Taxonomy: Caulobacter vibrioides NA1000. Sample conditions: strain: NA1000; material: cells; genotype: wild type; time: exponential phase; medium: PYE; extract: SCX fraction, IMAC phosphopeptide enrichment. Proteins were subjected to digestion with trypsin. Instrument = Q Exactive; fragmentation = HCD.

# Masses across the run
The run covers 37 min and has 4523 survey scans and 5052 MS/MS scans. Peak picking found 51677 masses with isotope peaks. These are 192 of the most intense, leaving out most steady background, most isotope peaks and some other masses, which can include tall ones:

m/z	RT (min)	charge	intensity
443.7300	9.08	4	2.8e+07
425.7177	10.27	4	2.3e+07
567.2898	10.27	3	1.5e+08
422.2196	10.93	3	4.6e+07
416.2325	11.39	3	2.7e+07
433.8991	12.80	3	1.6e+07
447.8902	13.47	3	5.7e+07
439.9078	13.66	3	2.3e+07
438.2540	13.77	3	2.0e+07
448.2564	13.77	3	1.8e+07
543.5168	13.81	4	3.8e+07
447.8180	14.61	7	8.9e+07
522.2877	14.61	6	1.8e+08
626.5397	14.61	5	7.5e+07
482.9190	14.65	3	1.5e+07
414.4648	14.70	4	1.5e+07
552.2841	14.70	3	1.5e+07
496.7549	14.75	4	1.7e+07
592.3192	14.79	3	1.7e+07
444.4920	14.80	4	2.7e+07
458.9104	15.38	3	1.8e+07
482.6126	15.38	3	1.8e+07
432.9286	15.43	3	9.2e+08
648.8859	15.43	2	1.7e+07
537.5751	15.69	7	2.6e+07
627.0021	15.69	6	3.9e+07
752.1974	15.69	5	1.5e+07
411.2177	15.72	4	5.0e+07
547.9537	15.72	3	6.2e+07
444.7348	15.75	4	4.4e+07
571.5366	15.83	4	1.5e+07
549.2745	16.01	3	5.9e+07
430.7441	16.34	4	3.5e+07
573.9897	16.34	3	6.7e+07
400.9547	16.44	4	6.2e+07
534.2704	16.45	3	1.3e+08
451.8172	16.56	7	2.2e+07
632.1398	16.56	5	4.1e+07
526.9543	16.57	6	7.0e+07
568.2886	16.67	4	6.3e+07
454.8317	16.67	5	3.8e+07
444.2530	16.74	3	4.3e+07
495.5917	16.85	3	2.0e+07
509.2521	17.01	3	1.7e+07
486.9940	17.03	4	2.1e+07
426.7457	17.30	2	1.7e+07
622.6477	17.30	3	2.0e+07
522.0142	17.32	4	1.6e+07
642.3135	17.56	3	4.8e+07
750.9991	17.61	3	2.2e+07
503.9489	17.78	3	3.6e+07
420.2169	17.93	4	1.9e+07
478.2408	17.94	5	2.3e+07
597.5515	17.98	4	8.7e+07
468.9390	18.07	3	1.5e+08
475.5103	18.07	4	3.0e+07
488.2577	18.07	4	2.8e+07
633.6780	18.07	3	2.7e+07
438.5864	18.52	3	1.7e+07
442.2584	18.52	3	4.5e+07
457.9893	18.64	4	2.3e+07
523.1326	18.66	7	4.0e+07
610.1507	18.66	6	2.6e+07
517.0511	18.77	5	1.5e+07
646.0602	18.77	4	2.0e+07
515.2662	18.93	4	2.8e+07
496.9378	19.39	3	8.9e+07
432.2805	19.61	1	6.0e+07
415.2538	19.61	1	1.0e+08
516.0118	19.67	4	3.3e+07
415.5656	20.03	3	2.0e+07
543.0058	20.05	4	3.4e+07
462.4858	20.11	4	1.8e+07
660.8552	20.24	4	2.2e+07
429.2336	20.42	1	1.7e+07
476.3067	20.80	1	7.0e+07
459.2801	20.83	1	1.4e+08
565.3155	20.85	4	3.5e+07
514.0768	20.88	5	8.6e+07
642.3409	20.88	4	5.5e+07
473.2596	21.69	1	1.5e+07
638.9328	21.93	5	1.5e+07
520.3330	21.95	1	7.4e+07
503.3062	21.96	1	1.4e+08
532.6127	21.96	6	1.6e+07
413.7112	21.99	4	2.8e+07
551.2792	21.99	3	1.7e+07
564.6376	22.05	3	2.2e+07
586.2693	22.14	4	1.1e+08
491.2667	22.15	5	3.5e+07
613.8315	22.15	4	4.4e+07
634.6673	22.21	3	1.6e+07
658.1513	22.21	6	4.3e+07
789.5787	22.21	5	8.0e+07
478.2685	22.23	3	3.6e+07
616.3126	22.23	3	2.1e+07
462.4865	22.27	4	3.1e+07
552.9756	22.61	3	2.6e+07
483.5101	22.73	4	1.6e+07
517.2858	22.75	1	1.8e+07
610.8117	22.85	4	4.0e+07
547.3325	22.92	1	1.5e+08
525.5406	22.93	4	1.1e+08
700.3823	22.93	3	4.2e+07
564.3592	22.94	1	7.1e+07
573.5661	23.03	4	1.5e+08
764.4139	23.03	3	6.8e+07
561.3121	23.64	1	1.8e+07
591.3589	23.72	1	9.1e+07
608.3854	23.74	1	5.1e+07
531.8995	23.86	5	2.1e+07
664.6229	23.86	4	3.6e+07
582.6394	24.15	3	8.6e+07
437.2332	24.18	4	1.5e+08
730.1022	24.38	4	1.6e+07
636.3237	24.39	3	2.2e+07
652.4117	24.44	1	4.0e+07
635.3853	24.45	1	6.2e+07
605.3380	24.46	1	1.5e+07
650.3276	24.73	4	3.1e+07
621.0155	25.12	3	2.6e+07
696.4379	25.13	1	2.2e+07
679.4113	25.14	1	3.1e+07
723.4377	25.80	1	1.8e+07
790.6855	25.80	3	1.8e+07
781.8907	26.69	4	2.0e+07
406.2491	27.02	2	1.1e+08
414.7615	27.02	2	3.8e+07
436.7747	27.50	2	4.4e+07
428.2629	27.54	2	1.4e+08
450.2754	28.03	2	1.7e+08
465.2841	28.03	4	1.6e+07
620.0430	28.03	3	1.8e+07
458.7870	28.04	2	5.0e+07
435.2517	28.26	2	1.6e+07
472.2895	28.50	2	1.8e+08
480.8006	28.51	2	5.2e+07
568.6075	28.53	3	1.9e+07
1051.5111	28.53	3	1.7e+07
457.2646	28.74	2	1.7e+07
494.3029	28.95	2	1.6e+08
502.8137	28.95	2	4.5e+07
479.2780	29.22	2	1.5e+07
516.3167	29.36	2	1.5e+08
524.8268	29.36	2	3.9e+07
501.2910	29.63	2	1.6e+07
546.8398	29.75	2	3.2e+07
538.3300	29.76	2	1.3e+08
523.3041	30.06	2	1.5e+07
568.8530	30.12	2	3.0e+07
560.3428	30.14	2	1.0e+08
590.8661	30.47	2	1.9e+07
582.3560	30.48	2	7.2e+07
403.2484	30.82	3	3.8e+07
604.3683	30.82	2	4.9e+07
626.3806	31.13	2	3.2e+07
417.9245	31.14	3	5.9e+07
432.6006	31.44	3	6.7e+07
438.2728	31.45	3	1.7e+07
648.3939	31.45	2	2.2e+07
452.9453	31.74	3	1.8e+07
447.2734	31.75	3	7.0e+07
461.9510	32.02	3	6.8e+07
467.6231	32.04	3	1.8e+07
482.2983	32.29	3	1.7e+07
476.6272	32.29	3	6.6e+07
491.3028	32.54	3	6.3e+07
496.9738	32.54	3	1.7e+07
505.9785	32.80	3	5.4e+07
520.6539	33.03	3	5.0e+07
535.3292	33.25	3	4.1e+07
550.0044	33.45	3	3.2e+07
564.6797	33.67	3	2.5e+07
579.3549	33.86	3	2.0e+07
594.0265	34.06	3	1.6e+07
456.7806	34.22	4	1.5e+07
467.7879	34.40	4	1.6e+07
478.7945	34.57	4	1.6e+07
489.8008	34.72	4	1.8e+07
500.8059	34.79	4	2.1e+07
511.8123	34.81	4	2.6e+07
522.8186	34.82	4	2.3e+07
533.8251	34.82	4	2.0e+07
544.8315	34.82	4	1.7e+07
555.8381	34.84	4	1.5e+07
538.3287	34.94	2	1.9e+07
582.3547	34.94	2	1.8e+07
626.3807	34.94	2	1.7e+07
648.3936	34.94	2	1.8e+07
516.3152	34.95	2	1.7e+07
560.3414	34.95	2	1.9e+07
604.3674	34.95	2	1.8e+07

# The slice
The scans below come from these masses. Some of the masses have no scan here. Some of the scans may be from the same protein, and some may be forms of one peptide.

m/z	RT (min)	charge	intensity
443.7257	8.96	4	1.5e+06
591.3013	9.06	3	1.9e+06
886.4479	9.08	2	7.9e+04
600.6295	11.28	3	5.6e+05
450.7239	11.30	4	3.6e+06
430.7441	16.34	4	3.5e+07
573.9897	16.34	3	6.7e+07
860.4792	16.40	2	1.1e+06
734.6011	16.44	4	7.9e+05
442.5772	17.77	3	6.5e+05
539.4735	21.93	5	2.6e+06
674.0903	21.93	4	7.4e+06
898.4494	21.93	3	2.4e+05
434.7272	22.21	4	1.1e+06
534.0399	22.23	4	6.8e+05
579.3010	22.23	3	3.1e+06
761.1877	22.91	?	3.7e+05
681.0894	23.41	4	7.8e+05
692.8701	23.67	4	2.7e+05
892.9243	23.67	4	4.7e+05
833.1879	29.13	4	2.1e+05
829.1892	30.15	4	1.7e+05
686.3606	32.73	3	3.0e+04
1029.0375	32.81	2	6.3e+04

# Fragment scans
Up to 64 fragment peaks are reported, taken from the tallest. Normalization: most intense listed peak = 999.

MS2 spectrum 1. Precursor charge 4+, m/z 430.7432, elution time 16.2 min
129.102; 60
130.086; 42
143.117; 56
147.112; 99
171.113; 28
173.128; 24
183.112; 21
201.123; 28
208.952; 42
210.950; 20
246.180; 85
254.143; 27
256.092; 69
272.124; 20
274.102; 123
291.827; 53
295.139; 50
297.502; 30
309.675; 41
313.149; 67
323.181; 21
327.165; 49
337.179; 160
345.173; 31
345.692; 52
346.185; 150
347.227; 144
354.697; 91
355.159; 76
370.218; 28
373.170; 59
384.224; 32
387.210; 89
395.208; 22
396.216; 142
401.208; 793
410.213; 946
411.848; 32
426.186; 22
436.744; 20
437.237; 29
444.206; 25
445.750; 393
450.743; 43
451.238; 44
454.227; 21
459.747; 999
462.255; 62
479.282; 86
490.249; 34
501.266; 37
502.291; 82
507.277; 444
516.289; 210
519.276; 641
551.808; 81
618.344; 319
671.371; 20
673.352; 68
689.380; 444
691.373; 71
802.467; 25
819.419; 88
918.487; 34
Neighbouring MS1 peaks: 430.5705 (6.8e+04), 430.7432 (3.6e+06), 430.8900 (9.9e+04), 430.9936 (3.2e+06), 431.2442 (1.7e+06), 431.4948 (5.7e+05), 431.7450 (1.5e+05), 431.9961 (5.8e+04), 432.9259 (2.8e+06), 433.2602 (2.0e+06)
Rank 1: RVNHPSQVLAVGDTVK
Confidence: 0.99
Protein: 30S ribosomal protein S1 (CCNA_03702, A0A0H3CCW5)
Peak identities:
129.102 → y1-H2O
130.086 → y1-NH3
143.117 → int(AV-CO)
147.112 → y1
171.113 → int(AV)
173.128 → int(TV-CO)
183.112 → int(TV-H2O)
201.123 → int(TV)
246.180 → y2
254.143 → b4^2+
256.092 → int(GDT-H2O)
272.124 → int(VGD)
274.102 → int(GDT)
295.139 → int(PSQ-H2O)
309.675 → y6^2+
313.149 → int(PSQ)
337.179 → b6-H2O^2+
346.185 → b6^2+
347.227 → y3
370.218 → b3
373.170 → int(VGDT)
401.208 → b7-H2O^2+
410.213 → b7^2+
450.743 → b8-H2O^2+
451.238 → b8-NH3^2+
459.747 → b8^2+
462.255 → y4
479.282 → a4
490.249 → b4-NH3
501.266 → y5-H2O
507.277 → b4
516.289 → b9^2+
519.276 → y5
551.808 → b10^2+
618.344 → y6
671.371 → y7-H2O
673.352 → b6-H2O
689.380 → y7
802.467 → y8
819.419 → b7
918.487 → b8

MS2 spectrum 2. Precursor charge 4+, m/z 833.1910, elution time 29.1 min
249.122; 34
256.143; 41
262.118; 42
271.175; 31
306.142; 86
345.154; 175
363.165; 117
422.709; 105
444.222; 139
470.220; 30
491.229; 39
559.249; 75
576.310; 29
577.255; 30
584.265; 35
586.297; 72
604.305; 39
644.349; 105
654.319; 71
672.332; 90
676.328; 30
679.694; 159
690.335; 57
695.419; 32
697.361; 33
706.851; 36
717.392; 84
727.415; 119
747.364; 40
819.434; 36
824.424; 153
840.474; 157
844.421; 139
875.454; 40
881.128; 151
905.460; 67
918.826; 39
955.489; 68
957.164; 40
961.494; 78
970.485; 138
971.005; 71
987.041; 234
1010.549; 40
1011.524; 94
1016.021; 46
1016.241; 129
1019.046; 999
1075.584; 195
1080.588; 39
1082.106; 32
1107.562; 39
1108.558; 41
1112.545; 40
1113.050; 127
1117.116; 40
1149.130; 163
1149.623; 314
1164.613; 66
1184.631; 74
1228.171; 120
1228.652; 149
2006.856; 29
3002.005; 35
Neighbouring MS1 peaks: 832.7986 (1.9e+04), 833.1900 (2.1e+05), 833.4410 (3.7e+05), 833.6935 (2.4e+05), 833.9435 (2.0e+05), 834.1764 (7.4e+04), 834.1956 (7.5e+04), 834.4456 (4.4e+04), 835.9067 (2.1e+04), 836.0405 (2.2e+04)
Rank 1: GGFTVDLGGASAFLPGSQVDIRPVRDVGPLM(+15.99)GK
Confidence: 0.90
Protein: 30S ribosomal protein S1 (CCNA_03702, A0A0H3CCW5)
Peak identities:
249.122 → int(FT)
262.118 → b3
306.142 → int(GFT)
345.154 → b4-H2O
363.165 → b4
444.222 → b5-H2O
559.249 → b6-H2O
577.255 → b6
584.265 → int(PGSQVD)
672.332 → b7-H2O
679.694 → y19^3+
690.335 → b7
695.419 → y13-CH4SO^2+
717.392 → y7
727.415 → y13^2+
747.364 → b8
987.041 → y19-CH4SO^2+
1010.549 → y19-NH3^2+
1019.046 → y19^2+
1075.584 → y20^2+
1113.050 → b23-H2O^2+
1117.116 → y21-CH4SO^2+
1149.130 → y21^2+
1149.623 → y21^2+ isotope
1184.631 → y11
1228.171 → y23^2+

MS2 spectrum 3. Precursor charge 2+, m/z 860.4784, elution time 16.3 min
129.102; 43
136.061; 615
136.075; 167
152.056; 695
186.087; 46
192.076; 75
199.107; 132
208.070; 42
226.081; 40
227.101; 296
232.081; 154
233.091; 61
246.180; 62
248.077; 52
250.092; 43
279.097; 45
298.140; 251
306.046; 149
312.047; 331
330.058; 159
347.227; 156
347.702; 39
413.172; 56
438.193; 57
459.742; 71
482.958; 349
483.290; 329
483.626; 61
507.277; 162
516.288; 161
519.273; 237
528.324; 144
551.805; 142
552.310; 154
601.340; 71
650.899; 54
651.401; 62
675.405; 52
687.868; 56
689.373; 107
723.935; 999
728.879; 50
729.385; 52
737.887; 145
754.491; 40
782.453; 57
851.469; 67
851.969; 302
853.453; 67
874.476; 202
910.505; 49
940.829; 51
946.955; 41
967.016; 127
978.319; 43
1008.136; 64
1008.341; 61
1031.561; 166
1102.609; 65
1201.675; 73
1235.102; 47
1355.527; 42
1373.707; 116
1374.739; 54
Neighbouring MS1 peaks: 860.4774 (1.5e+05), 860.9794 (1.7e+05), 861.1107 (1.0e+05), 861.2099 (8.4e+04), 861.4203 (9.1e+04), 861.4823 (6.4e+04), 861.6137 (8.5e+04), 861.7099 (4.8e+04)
Same neutral mass as scan 1, at another charge and at about the same time. The peaks in common include scan 1's b4, b8^2+, b9^2+, b10^2+, y2, y3, y5 and y7.
Rank 1: RVNHPSQVLAVGDTVK
Confidence: 0.90
Protein: 30S ribosomal protein S1 (CCNA_03702, A0A0H3CCW5)
Peak identities:
129.102 → y1-H2O
246.180 → y2
347.227 → y3
459.742 → b8^2+
507.277 → b4
516.288 → b9^2+
519.273 → y5
551.805 → b10^2+
552.310 → b10^2+ isotope
601.340 → b11^2+
689.373 → y7
728.879 → b14-H2O^2+
729.385 → b14-NH3^2+
737.887 → b14^2+
851.469 → parent-H2O^2+
851.969 → parent-NH3^2+
1031.561 → b9
1102.609 → b10
1201.675 → b11
1373.707 → b13

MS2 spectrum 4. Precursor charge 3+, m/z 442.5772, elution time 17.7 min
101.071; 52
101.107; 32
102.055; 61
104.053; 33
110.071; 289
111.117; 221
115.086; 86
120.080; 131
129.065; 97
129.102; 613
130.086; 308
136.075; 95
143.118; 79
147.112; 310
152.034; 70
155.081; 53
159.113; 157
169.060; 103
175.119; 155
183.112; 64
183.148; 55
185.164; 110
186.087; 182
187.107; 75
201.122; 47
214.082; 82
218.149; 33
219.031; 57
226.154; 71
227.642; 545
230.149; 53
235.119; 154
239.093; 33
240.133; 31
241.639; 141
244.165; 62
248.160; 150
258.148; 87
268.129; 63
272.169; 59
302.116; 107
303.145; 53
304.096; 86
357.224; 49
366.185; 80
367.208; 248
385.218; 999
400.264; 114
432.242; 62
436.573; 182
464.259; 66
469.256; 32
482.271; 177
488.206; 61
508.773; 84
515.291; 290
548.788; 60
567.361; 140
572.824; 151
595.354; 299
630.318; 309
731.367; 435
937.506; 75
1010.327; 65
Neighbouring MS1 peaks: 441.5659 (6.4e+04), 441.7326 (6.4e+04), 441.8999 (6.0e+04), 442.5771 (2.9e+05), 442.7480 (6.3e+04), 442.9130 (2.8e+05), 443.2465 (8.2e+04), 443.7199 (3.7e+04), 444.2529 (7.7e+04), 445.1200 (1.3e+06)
Rank 1: (+27.99)-RLSPLTDDRPK
Confidence: 0.85
Protein: Nucleotidyltransferase family protein (CCNA_01210, A0A0H3C7D9)
Peak identities:
101.107 → imm K
129.102 → y1-H2O
130.086 → y1-NH3
147.112 → y1
183.112 → int(LS-H2O)
201.122 → int(LS)
226.154 → y2-H2O
241.639 → b4^2+
244.165 → y2
258.148 → y4^2+
357.224 → a3
366.185 → y6^2+
367.208 → b3-H2O
385.218 → b3
400.264 → y3
436.573 → parent-H2O^3+
464.259 → b4-H2O
482.271 → b4
488.206 → int(TDDR)
515.291 → y4
567.361 → a5
595.354 → b5
630.318 → y5
731.367 → y6

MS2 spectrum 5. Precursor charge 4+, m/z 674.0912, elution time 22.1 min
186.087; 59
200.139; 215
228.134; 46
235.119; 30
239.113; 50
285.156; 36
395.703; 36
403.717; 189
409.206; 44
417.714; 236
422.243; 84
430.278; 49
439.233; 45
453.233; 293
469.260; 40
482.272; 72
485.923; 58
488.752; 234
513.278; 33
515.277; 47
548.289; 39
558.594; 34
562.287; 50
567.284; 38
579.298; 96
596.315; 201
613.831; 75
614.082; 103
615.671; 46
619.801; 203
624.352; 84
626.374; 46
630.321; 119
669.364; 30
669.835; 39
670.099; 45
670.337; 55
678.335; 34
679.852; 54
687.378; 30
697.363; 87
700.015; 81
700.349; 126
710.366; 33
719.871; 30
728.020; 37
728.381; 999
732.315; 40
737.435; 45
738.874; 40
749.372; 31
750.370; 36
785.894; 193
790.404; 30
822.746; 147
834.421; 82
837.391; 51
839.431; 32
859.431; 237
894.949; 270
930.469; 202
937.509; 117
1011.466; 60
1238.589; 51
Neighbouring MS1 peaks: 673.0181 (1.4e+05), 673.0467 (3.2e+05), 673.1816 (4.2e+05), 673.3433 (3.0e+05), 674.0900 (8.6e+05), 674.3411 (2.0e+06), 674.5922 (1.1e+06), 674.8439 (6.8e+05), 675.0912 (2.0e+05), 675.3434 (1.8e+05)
Rank 1: NLPRDTHAAFDPVTEADRGAEAAIR
Confidence: 0.99
Protein: Histidinol-phosphatase (CCNA_02335, A0A0H3CA67)
Peak identities:
200.139 → a2
228.134 → b2
239.113 → int(TH)
409.206 → b7-NH3^2+
417.714 → b7^2+
422.243 → y8^2+
430.278 → y4
453.233 → b8^2+
482.272 → int(LPRD)
485.923 → y14^3+
488.752 → b9^2+
515.277 → y10^2+
562.287 → b10^2+
596.315 → b5
619.801 → b11^2+
630.321 → y12^2+
669.364 → y7-H2O
669.835 → parent-NH3^4+
678.335 → int(PRDTHA)
679.852 → y13^2+
687.378 → y7
697.363 → b6
700.015 → y20^3+
700.349 → y20^3+ isotope
719.871 → y14-NH3^2+
728.381 → y14^2+
785.894 → y15^2+
822.746 → y23^3+
834.421 → b7
859.431 → y16^2+
894.949 → y17^2+
930.469 → y18^2+
1238.589 → b11

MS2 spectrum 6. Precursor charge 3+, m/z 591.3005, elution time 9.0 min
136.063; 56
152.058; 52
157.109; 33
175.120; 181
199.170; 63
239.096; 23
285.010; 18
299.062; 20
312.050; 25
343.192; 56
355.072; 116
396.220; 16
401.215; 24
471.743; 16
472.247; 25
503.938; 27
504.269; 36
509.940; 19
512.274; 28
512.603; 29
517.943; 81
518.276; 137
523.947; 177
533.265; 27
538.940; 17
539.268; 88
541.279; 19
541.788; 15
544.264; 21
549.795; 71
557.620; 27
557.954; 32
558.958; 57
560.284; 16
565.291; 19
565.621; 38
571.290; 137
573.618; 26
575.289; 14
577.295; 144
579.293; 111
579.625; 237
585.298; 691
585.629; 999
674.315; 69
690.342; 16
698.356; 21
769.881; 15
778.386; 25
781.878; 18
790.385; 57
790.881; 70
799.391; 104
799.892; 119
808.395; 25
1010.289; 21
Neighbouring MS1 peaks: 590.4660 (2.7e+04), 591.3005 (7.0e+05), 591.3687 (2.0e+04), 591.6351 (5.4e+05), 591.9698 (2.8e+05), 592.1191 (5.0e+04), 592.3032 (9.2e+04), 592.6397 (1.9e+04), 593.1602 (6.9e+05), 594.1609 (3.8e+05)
Rank 1: SDLSRDRQEQRPER
Confidence: 0.90
Protein: 30S ribosomal protein S1 (CCNA_03702, A0A0H3CCW5)
Peak identities:
157.109 → y1-H2O
175.120 → y1
343.192 → y5^2+
401.215 → y3
471.743 → y7^2+
523.947 → y12^3+
541.279 → b5-H2O
544.264 → b9^2+
549.795 → y8^2+
585.298 → parent-H2O^3+
585.629 → parent-NH3^3+
674.315 → b6
790.385 → b13-H2O^2+
790.881 → b13-NH3^2+
799.391 → b13^2+
799.892 → b13^2+ isotope

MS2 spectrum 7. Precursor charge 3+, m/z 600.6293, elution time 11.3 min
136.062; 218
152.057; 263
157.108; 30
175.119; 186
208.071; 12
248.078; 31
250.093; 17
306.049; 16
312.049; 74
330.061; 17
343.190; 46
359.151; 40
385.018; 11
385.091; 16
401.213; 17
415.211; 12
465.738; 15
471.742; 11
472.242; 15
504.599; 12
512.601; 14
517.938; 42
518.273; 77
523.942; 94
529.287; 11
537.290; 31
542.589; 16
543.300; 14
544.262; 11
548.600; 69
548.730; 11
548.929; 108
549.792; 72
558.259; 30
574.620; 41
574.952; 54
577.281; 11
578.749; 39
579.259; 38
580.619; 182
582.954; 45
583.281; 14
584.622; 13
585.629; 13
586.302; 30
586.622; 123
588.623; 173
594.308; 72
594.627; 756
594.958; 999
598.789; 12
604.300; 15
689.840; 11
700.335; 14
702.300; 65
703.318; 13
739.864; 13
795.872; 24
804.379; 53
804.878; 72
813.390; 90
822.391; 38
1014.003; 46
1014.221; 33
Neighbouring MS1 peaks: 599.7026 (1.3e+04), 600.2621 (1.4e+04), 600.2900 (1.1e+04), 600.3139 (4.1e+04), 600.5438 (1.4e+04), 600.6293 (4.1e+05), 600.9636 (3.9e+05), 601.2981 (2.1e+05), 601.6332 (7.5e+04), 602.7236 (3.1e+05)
Rank 1: (+27.99)-SDLSRDRQEQRPER
Confidence: 0.25
Protein: 30S ribosomal protein S1 (CCNA_03702, A0A0H3CCW5), if the peptide is right
Peak identities:
157.108 → y1-H2O
175.119 → y1
343.190 → y5^2+
401.213 → y3
471.742 → y7^2+
523.942 → y12^3+
549.792 → y8^2+
558.259 → b9^2+
594.627 → parent-H2O^3+
594.958 → parent-NH3^3+
598.789 → y9-NH3^2+
700.335 → b11^2+
702.300 → b6
739.864 → b12-H2O^2+
804.379 → b13-H2O^2+
804.878 → b13-NH3^2+
813.390 → b13^2+

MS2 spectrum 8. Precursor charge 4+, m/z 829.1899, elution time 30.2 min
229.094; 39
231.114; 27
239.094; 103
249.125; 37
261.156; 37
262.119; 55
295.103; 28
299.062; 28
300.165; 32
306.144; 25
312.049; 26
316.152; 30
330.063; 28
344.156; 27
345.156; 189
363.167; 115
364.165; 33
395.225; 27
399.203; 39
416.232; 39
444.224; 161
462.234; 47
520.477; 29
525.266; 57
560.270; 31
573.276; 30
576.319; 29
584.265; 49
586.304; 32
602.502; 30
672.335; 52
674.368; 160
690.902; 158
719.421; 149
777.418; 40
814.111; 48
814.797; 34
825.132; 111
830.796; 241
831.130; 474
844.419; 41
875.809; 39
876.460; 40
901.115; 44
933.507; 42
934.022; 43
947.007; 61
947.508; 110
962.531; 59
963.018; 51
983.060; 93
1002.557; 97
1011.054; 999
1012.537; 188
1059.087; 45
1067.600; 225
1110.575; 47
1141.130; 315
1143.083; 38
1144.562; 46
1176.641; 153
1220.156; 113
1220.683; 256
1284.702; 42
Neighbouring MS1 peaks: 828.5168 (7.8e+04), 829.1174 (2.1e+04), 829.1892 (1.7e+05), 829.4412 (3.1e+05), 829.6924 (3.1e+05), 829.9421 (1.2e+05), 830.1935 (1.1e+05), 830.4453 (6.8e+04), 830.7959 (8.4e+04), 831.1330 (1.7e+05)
Compared with scan 2, the neutral mass is about 16.00 Da lighter. The peaks in common include scan 2's b3 and b4. Shifted by that mass, divided by the ion's charge: that scan's y13^2+ to 719.421, y19^2+ to 1011.054, y19^3+ to 674.368, y20^2+ to 1067.600, y21^2+ to 1141.130.
Rank 1: GGFTVDLGGASAFLPGSQVDIRPVRDVGPLMGK
Confidence: 0.90
Protein: 30S ribosomal protein S1 (CCNA_03702, A0A0H3CCW5)
Peak identities:
231.114 → int(FT-H2O)
249.125 → int(FT)
262.119 → b3
306.144 → int(GFT)
316.152 → int(TVD)
345.156 → b4-H2O
363.167 → b4
444.224 → b5-H2O
462.234 → b5
576.319 → y11-NH3^2+
584.265 → int(PGSQVD)
672.335 → b7-H2O
674.368 → y19^3+
719.421 → y13^2+
934.022 → y17^2+
962.531 → y18^2+
1002.557 → y19-NH3^2+
1011.054 → y19^2+
1059.087 → y20-NH3^2+
1067.600 → y20^2+
1141.130 → y21^2+
1176.641 → y22^2+
1220.156 → y23^2+

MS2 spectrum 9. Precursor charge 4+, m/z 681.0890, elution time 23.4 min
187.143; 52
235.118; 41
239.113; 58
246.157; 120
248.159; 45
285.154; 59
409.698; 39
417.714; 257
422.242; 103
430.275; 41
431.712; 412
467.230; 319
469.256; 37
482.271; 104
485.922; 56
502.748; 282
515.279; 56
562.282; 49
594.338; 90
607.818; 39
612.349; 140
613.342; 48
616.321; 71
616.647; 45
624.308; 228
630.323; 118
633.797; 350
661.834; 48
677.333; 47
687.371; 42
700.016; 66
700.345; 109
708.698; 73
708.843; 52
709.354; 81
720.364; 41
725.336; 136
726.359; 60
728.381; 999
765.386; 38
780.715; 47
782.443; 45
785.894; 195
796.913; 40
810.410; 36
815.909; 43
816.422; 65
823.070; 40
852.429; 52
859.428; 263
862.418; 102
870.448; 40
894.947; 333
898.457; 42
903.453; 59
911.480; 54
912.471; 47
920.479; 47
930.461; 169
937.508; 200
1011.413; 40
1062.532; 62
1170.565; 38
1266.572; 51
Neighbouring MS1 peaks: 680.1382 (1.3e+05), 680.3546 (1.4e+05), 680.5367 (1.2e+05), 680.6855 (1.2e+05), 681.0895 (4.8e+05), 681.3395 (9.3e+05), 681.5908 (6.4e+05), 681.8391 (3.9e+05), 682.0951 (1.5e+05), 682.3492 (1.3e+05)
Rank 1: (+27.99)-NLPRDTHAAFDPVTEADRGAEAAIR
Confidence: 0.35
Protein: Histidinol-phosphatase (CCNA_02335, A0A0H3CA67), if the peptide is right
Peak identities:
239.113 → int(TH)
422.242 → y8^2+
430.275 → y4
431.712 → b7^2+
467.230 → b8^2+
482.271 → int(LPRD)
485.922 → y14^3+
502.748 → b9^2+
515.279 → y10^2+
612.349 → y6-H2O
624.308 → b5
630.323 → y12^2+
633.797 → b11^2+
687.371 → y7
700.016 → y20^3+
700.345 → y20^3+ isotope
728.381 → y14^2+
785.894 → y15^2+
859.428 → y16^2+
862.418 → b7
894.947 → y17^2+
930.461 → y18^2+
1266.572 → b11

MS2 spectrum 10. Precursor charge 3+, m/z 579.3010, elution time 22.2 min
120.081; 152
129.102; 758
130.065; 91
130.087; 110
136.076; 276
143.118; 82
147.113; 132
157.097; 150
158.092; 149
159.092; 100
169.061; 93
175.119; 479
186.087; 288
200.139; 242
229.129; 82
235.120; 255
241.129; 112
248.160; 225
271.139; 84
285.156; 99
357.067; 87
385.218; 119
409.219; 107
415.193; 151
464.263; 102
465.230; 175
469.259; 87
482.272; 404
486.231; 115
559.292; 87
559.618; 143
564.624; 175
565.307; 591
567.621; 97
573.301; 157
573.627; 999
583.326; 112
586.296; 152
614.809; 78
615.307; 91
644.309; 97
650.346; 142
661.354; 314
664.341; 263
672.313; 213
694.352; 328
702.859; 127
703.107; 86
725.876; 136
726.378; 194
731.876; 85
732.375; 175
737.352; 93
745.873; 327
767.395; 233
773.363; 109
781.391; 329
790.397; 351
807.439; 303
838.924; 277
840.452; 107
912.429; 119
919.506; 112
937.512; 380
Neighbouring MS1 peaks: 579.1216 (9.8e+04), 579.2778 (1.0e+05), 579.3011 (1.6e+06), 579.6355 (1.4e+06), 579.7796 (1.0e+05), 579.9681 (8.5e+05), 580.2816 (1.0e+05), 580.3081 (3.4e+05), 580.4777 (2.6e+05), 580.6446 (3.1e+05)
Rank 1: REEAWTRLEGVYAR
Confidence: 0.99
Protein: 30S ribosomal protein S1 (CCNA_03702, A0A0H3CCW5)
Peak identities:
129.102 → int(GV-CO)
136.076 → imm Y
157.097 → int(GV)
158.092 → y1-NH3
159.092 → imm W
175.119 → y1
229.129 → y2-NH3
409.219 → y3
415.193 → b3
465.230 → b7^2+
482.272 → y8^2+
486.231 → b4
565.307 → y5
573.301 → parent-H2O^3+
573.627 → parent-NH3^3+
586.296 → b9^2+
614.809 → b10^2+
615.307 → b10^2+ isotope
661.354 → y11^2+
664.341 → b11^2+
672.313 → b5
694.352 → y6
725.876 → y12^2+
726.378 → y12^2+ isotope
745.873 → b12^2+
773.363 → b6
781.391 → b13^2+
790.397 → y13^2+
807.439 → y7
912.429 → b7-NH3

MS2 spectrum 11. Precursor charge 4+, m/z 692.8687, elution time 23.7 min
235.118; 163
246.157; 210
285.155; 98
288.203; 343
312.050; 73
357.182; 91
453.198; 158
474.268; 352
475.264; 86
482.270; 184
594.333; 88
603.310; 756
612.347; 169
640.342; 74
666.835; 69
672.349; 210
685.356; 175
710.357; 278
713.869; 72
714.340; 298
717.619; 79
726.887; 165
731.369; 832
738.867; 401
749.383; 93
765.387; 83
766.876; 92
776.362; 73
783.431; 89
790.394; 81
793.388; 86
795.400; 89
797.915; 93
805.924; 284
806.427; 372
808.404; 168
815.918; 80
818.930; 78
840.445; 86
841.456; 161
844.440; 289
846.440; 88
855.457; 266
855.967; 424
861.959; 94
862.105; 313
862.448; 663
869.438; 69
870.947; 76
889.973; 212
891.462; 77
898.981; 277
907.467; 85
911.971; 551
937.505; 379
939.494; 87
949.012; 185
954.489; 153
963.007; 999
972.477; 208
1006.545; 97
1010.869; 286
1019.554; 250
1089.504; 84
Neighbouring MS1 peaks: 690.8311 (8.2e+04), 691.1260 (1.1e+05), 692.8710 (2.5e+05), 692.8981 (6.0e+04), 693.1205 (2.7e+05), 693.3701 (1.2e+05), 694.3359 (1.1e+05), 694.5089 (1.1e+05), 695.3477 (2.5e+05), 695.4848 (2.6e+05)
Rank 1: AILEEARAEQRTELVSQLQEGEIR
Confidence: 0.90
Protein: 30S ribosomal protein S1 (CCNA_03702, A0A0H3CCW5)
Peak identities:
288.203 → y2
357.182 → y6-H2O^2+
474.268 → y4
603.310 → y5
714.340 → y6-NH3
731.369 → y6
749.383 → b13^2+
783.431 → b7
805.924 → b14^2+
806.427 → b14^2+ isotope
844.440 → y7
855.457 → b15^2+
862.105 → y22^3+
889.973 → b16-H2O^2+
898.981 → b16^2+
954.489 → y8-H2O
963.007 → b17^2+
1019.554 → b18^2+

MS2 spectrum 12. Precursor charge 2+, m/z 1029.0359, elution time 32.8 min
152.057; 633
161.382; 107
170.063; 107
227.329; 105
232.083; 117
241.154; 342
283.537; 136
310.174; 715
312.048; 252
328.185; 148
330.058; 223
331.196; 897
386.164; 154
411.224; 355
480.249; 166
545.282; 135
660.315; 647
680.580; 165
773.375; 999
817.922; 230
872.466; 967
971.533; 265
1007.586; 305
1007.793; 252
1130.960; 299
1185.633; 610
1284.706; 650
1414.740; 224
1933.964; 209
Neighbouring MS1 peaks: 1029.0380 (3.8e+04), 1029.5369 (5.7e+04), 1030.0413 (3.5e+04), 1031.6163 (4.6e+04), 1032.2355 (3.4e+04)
Rank 1: (+27.99)-IVSTSQEVDVVVLDVDPSK
Confidence: 0.90
Protein: 30S ribosomal protein S1 (CCNA_03702, A0A0H3CCW5)
Peak identities:
241.154 → b2
310.174 → b3-H2O
328.185 → b3
331.196 → y3
411.224 → b4-H2O
545.282 → y5
660.315 → y6
773.375 → b7
872.466 → y8
971.533 → y9
1185.633 → y11
1284.706 → y12

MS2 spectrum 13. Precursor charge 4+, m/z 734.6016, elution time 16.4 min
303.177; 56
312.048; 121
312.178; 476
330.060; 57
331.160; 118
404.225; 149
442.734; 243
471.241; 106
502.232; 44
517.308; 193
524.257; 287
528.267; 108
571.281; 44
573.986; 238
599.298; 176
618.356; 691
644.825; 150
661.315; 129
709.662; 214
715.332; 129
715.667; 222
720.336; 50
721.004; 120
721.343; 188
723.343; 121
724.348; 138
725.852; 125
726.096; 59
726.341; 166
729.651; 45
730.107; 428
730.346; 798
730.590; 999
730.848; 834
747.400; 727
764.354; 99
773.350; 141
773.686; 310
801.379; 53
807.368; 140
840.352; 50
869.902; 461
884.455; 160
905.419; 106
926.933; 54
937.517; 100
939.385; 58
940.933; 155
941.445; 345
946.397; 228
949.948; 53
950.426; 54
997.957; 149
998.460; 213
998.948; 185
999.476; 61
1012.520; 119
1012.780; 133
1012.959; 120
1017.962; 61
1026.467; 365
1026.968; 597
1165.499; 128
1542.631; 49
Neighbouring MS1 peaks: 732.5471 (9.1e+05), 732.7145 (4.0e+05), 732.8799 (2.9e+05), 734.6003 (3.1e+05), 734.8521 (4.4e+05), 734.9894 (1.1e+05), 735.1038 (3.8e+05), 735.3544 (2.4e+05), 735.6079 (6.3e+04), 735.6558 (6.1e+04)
Rank 1: unassigned

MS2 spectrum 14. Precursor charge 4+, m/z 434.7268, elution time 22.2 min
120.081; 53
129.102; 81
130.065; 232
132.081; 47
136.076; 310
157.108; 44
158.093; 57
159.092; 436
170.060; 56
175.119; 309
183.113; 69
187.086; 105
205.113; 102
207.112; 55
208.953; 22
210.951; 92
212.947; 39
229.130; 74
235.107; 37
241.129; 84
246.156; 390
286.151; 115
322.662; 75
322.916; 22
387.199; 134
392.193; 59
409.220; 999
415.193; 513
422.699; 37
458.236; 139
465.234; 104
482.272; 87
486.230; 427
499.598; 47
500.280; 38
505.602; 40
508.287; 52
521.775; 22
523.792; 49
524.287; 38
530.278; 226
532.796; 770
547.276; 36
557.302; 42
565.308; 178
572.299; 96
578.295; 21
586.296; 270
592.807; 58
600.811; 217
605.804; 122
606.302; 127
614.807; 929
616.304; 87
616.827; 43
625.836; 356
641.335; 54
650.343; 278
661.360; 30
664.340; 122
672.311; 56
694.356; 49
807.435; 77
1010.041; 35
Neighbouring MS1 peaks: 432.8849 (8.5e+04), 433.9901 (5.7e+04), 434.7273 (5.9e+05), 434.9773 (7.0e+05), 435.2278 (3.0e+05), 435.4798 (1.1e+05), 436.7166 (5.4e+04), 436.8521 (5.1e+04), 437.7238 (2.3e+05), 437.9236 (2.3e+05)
The same neutral mass as scan 10, at another charge and at about the same time. The peaks in common include that scan's b11^2+, y1, y3, y5, y6, y7, y8^2+ and y11^2+.
Rank 1: REEAWTRLEGVYAR
Confidence: 0.99
Protein: 30S ribosomal protein S1 (CCNA_03702, A0A0H3CCW5)
Peak identities:
136.076 → imm Y
157.108 → y1-H2O
158.093 → y1-NH3
159.092 → imm W
175.119 → y1
205.113 → y3^2+
229.130 → y2-NH3
235.107 → b4-NH3^2+
246.156 → y2
286.151 → b2
387.199 → a3
392.193 → y3-NH3
409.220 → y3
415.193 → b3
458.236 → a4
465.234 → b7^2+
482.272 → y8^2+
486.230 → b4
500.280 → int(TRLE)
508.287 → y4
521.775 → b8^2+
523.792 → y9-H2O^2+
524.287 → y9-NH3^2+
532.796 → y9^2+
565.308 → y5
586.296 → b9^2+
605.804 → b10-H2O^2+
606.302 → b10-H2O^2+ isotope
614.807 → b10^2+
616.827 → y10-H2O^2+
625.836 → y10^2+
661.360 → y11^2+
664.340 → b11^2+
672.311 → b5
694.356 → y6
807.435 → y7

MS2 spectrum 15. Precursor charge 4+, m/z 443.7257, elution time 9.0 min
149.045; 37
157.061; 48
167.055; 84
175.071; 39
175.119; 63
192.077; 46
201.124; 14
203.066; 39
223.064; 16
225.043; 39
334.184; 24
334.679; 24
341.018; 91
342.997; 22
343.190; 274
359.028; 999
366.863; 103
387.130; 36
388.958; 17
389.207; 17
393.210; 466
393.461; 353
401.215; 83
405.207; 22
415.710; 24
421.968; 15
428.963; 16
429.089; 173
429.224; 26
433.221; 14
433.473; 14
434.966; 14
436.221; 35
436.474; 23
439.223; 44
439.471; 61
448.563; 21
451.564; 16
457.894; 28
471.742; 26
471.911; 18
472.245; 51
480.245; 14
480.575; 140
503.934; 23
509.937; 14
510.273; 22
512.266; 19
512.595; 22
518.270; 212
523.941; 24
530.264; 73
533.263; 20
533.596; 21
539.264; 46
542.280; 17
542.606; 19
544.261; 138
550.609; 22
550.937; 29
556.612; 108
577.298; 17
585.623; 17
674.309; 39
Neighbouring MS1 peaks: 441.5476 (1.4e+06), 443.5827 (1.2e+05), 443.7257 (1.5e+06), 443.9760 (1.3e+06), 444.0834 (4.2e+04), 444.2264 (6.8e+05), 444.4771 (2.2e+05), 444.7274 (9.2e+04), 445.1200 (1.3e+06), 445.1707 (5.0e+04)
Same neutral mass as scan 6, at another charge and at about the same time. The peaks in common include scan 6's b6, b9^2+, y1, y3, y5^2+, y7^2+ and y12^3+.
Rank 1: SDLSRDRQEQRPER
Confidence: 0.99
Protein: 30S ribosomal protein S1 (CCNA_03702, A0A0H3CCW5)
Peak identities:
175.071 → a2
175.119 → y1
203.066 → b2
334.184 → y5-H2O^2+
334.679 → y5-NH3^2+
343.190 → y5^2+
366.863 → y8^3+
393.210 → y12^4+
393.461 → y12^4+ isotope
401.215 → y3
405.207 → y9^3+
415.710 → b7^2+
421.968 → y13^4+
439.223 → parent-H2O^4+
439.471 → parent-NH3^4+
457.894 → b11^3+
471.742 → y7^2+
523.941 → y12^3+
533.263 → b13^3+
533.596 → b13^3+ isotope
544.261 → b9^2+
674.309 → b6

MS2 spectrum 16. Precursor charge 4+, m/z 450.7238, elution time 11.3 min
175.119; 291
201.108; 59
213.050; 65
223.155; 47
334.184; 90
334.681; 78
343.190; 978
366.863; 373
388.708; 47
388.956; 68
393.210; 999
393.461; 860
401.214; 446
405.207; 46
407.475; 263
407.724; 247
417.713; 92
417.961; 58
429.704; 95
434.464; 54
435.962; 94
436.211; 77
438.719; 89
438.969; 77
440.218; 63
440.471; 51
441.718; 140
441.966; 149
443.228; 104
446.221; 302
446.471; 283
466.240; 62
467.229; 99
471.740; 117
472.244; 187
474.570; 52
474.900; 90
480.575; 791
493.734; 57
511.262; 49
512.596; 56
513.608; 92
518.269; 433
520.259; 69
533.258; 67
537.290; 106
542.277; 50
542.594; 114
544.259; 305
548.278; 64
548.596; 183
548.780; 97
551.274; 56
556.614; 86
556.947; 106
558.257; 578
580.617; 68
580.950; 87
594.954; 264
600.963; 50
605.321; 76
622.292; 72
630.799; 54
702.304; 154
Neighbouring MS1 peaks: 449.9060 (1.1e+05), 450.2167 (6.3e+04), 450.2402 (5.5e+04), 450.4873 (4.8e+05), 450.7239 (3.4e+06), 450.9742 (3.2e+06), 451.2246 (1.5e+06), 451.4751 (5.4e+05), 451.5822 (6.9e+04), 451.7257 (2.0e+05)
Compared with scan 6, the neutral mass is about 27.99 Da heavier. Recurring here: scan 6's y1, y3, y5^2+ and y7^2+. Moved by the same mass, divided by the ion's charge: scan 6's b6 to 702.304, b9^2+ to 558.257.
Rank 1: (+27.99)-SDLSRDRQEQRPER
Confidence: 0.85
Protein: 30S ribosomal protein S1 (CCNA_03702, A0A0H3CCW5)
Peak identities:
175.119 → y1
201.108 → y3^2+
213.050 → b2-H2O
334.184 → y5-H2O^2+
334.681 → y5-NH3^2+
343.190 → y5^2+
366.863 → y8^3+
393.210 → y12^4+
393.461 → y12^4+ isotope
401.214 → y3
405.207 → y9^3+
429.704 → b7^2+
446.221 → parent-H2O^4+
446.471 → parent-NH3^4+
467.229 → b11^3+
471.740 → y7^2+
493.734 → b8^2+
511.262 → int(EQRP)
542.594 → b13^3+
558.257 → b9^2+
622.292 → b10^2+
702.304 → b6

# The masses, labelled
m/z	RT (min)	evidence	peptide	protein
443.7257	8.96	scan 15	SDLSRDRQEQRPER	30S ribosomal protein S1 (A0A0H3CCW5)
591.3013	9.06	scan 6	SDLSRDRQEQRPER	30S ribosomal protein S1 (A0A0H3CCW5)
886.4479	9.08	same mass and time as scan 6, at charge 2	SDLSRDRQEQRPER	30S ribosomal protein S1 (A0A0H3CCW5)
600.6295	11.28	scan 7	(+27.99)-SDLSRDRQEQRPER (only a guess)	30S ribosomal protein S1 (A0A0H3CCW5), if the peptide is right
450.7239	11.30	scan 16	(+27.99)-SDLSRDRQEQRPER	30S ribosomal protein S1 (A0A0H3CCW5)
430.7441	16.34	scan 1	RVNHPSQVLAVGDTVK	30S ribosomal protein S1 (A0A0H3CCW5)
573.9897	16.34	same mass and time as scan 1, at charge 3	RVNHPSQVLAVGDTVK	30S ribosomal protein S1 (A0A0H3CCW5)
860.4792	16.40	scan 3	RVNHPSQVLAVGDTVK	30S ribosomal protein S1 (A0A0H3CCW5)
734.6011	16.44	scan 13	not assigned	-
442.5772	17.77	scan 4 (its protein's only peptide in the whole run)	(+27.99)-RLSPLTDDRPK	Nucleotidyltransferase family protein (A0A0H3C7D9) (rests on one peptide)
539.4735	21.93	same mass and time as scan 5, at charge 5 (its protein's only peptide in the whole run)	NLPRDTHAAFDPVTEADRGAEAAIR	Histidinol-phosphatase (A0A0H3CA67) (rests on one peptide)
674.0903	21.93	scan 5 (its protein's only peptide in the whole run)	NLPRDTHAAFDPVTEADRGAEAAIR	Histidinol-phosphatase (A0A0H3CA67) (rests on one peptide)
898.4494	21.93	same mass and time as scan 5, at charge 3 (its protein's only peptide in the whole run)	NLPRDTHAAFDPVTEADRGAEAAIR	Histidinol-phosphatase (A0A0H3CA67) (rests on one peptide)
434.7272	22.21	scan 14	REEAWTRLEGVYAR	30S ribosomal protein S1 (A0A0H3CCW5)
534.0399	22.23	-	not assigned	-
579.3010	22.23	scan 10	REEAWTRLEGVYAR	30S ribosomal protein S1 (A0A0H3CCW5)
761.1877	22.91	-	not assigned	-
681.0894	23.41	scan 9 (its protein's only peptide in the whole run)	(+27.99)-NLPRDTHAAFDPVTEADRGAEAAIR (only a guess)	Histidinol-phosphatase (A0A0H3CA67), if the peptide is right (rests on one peptide)
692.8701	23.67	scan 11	AILEEARAEQRTELVSQLQEGEIR	30S ribosomal protein S1 (A0A0H3CCW5)
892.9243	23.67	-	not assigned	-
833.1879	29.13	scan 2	GGFTVDLGGASAFLPGSQVDIRPVRDVGPLM(+15.99)GK	30S ribosomal protein S1 (A0A0H3CCW5)
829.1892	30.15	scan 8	GGFTVDLGGASAFLPGSQVDIRPVRDVGPLMGK	30S ribosomal protein S1 (A0A0H3CCW5)
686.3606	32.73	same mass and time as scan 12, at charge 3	(+27.99)-IVSTSQEVDVVVLDVDPSK	30S ribosomal protein S1 (A0A0H3CCW5)
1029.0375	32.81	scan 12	(+27.99)-IVSTSQEVDVVVLDVDPSK	30S ribosomal protein S1 (A0A0H3CCW5)

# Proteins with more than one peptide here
- Scans 1, 2, 3, 6, 8, 10, 11, 12, 14, 15 and 16: 6 peptides of 30S ribosomal protein S1 (CCNA_03702, A0A0H3CCW5). These scans cover residues 101-114, 128-160, 182-205, 237-252, 331-349 and 492-505 of its 569 residues. Scan 7 may belong here too.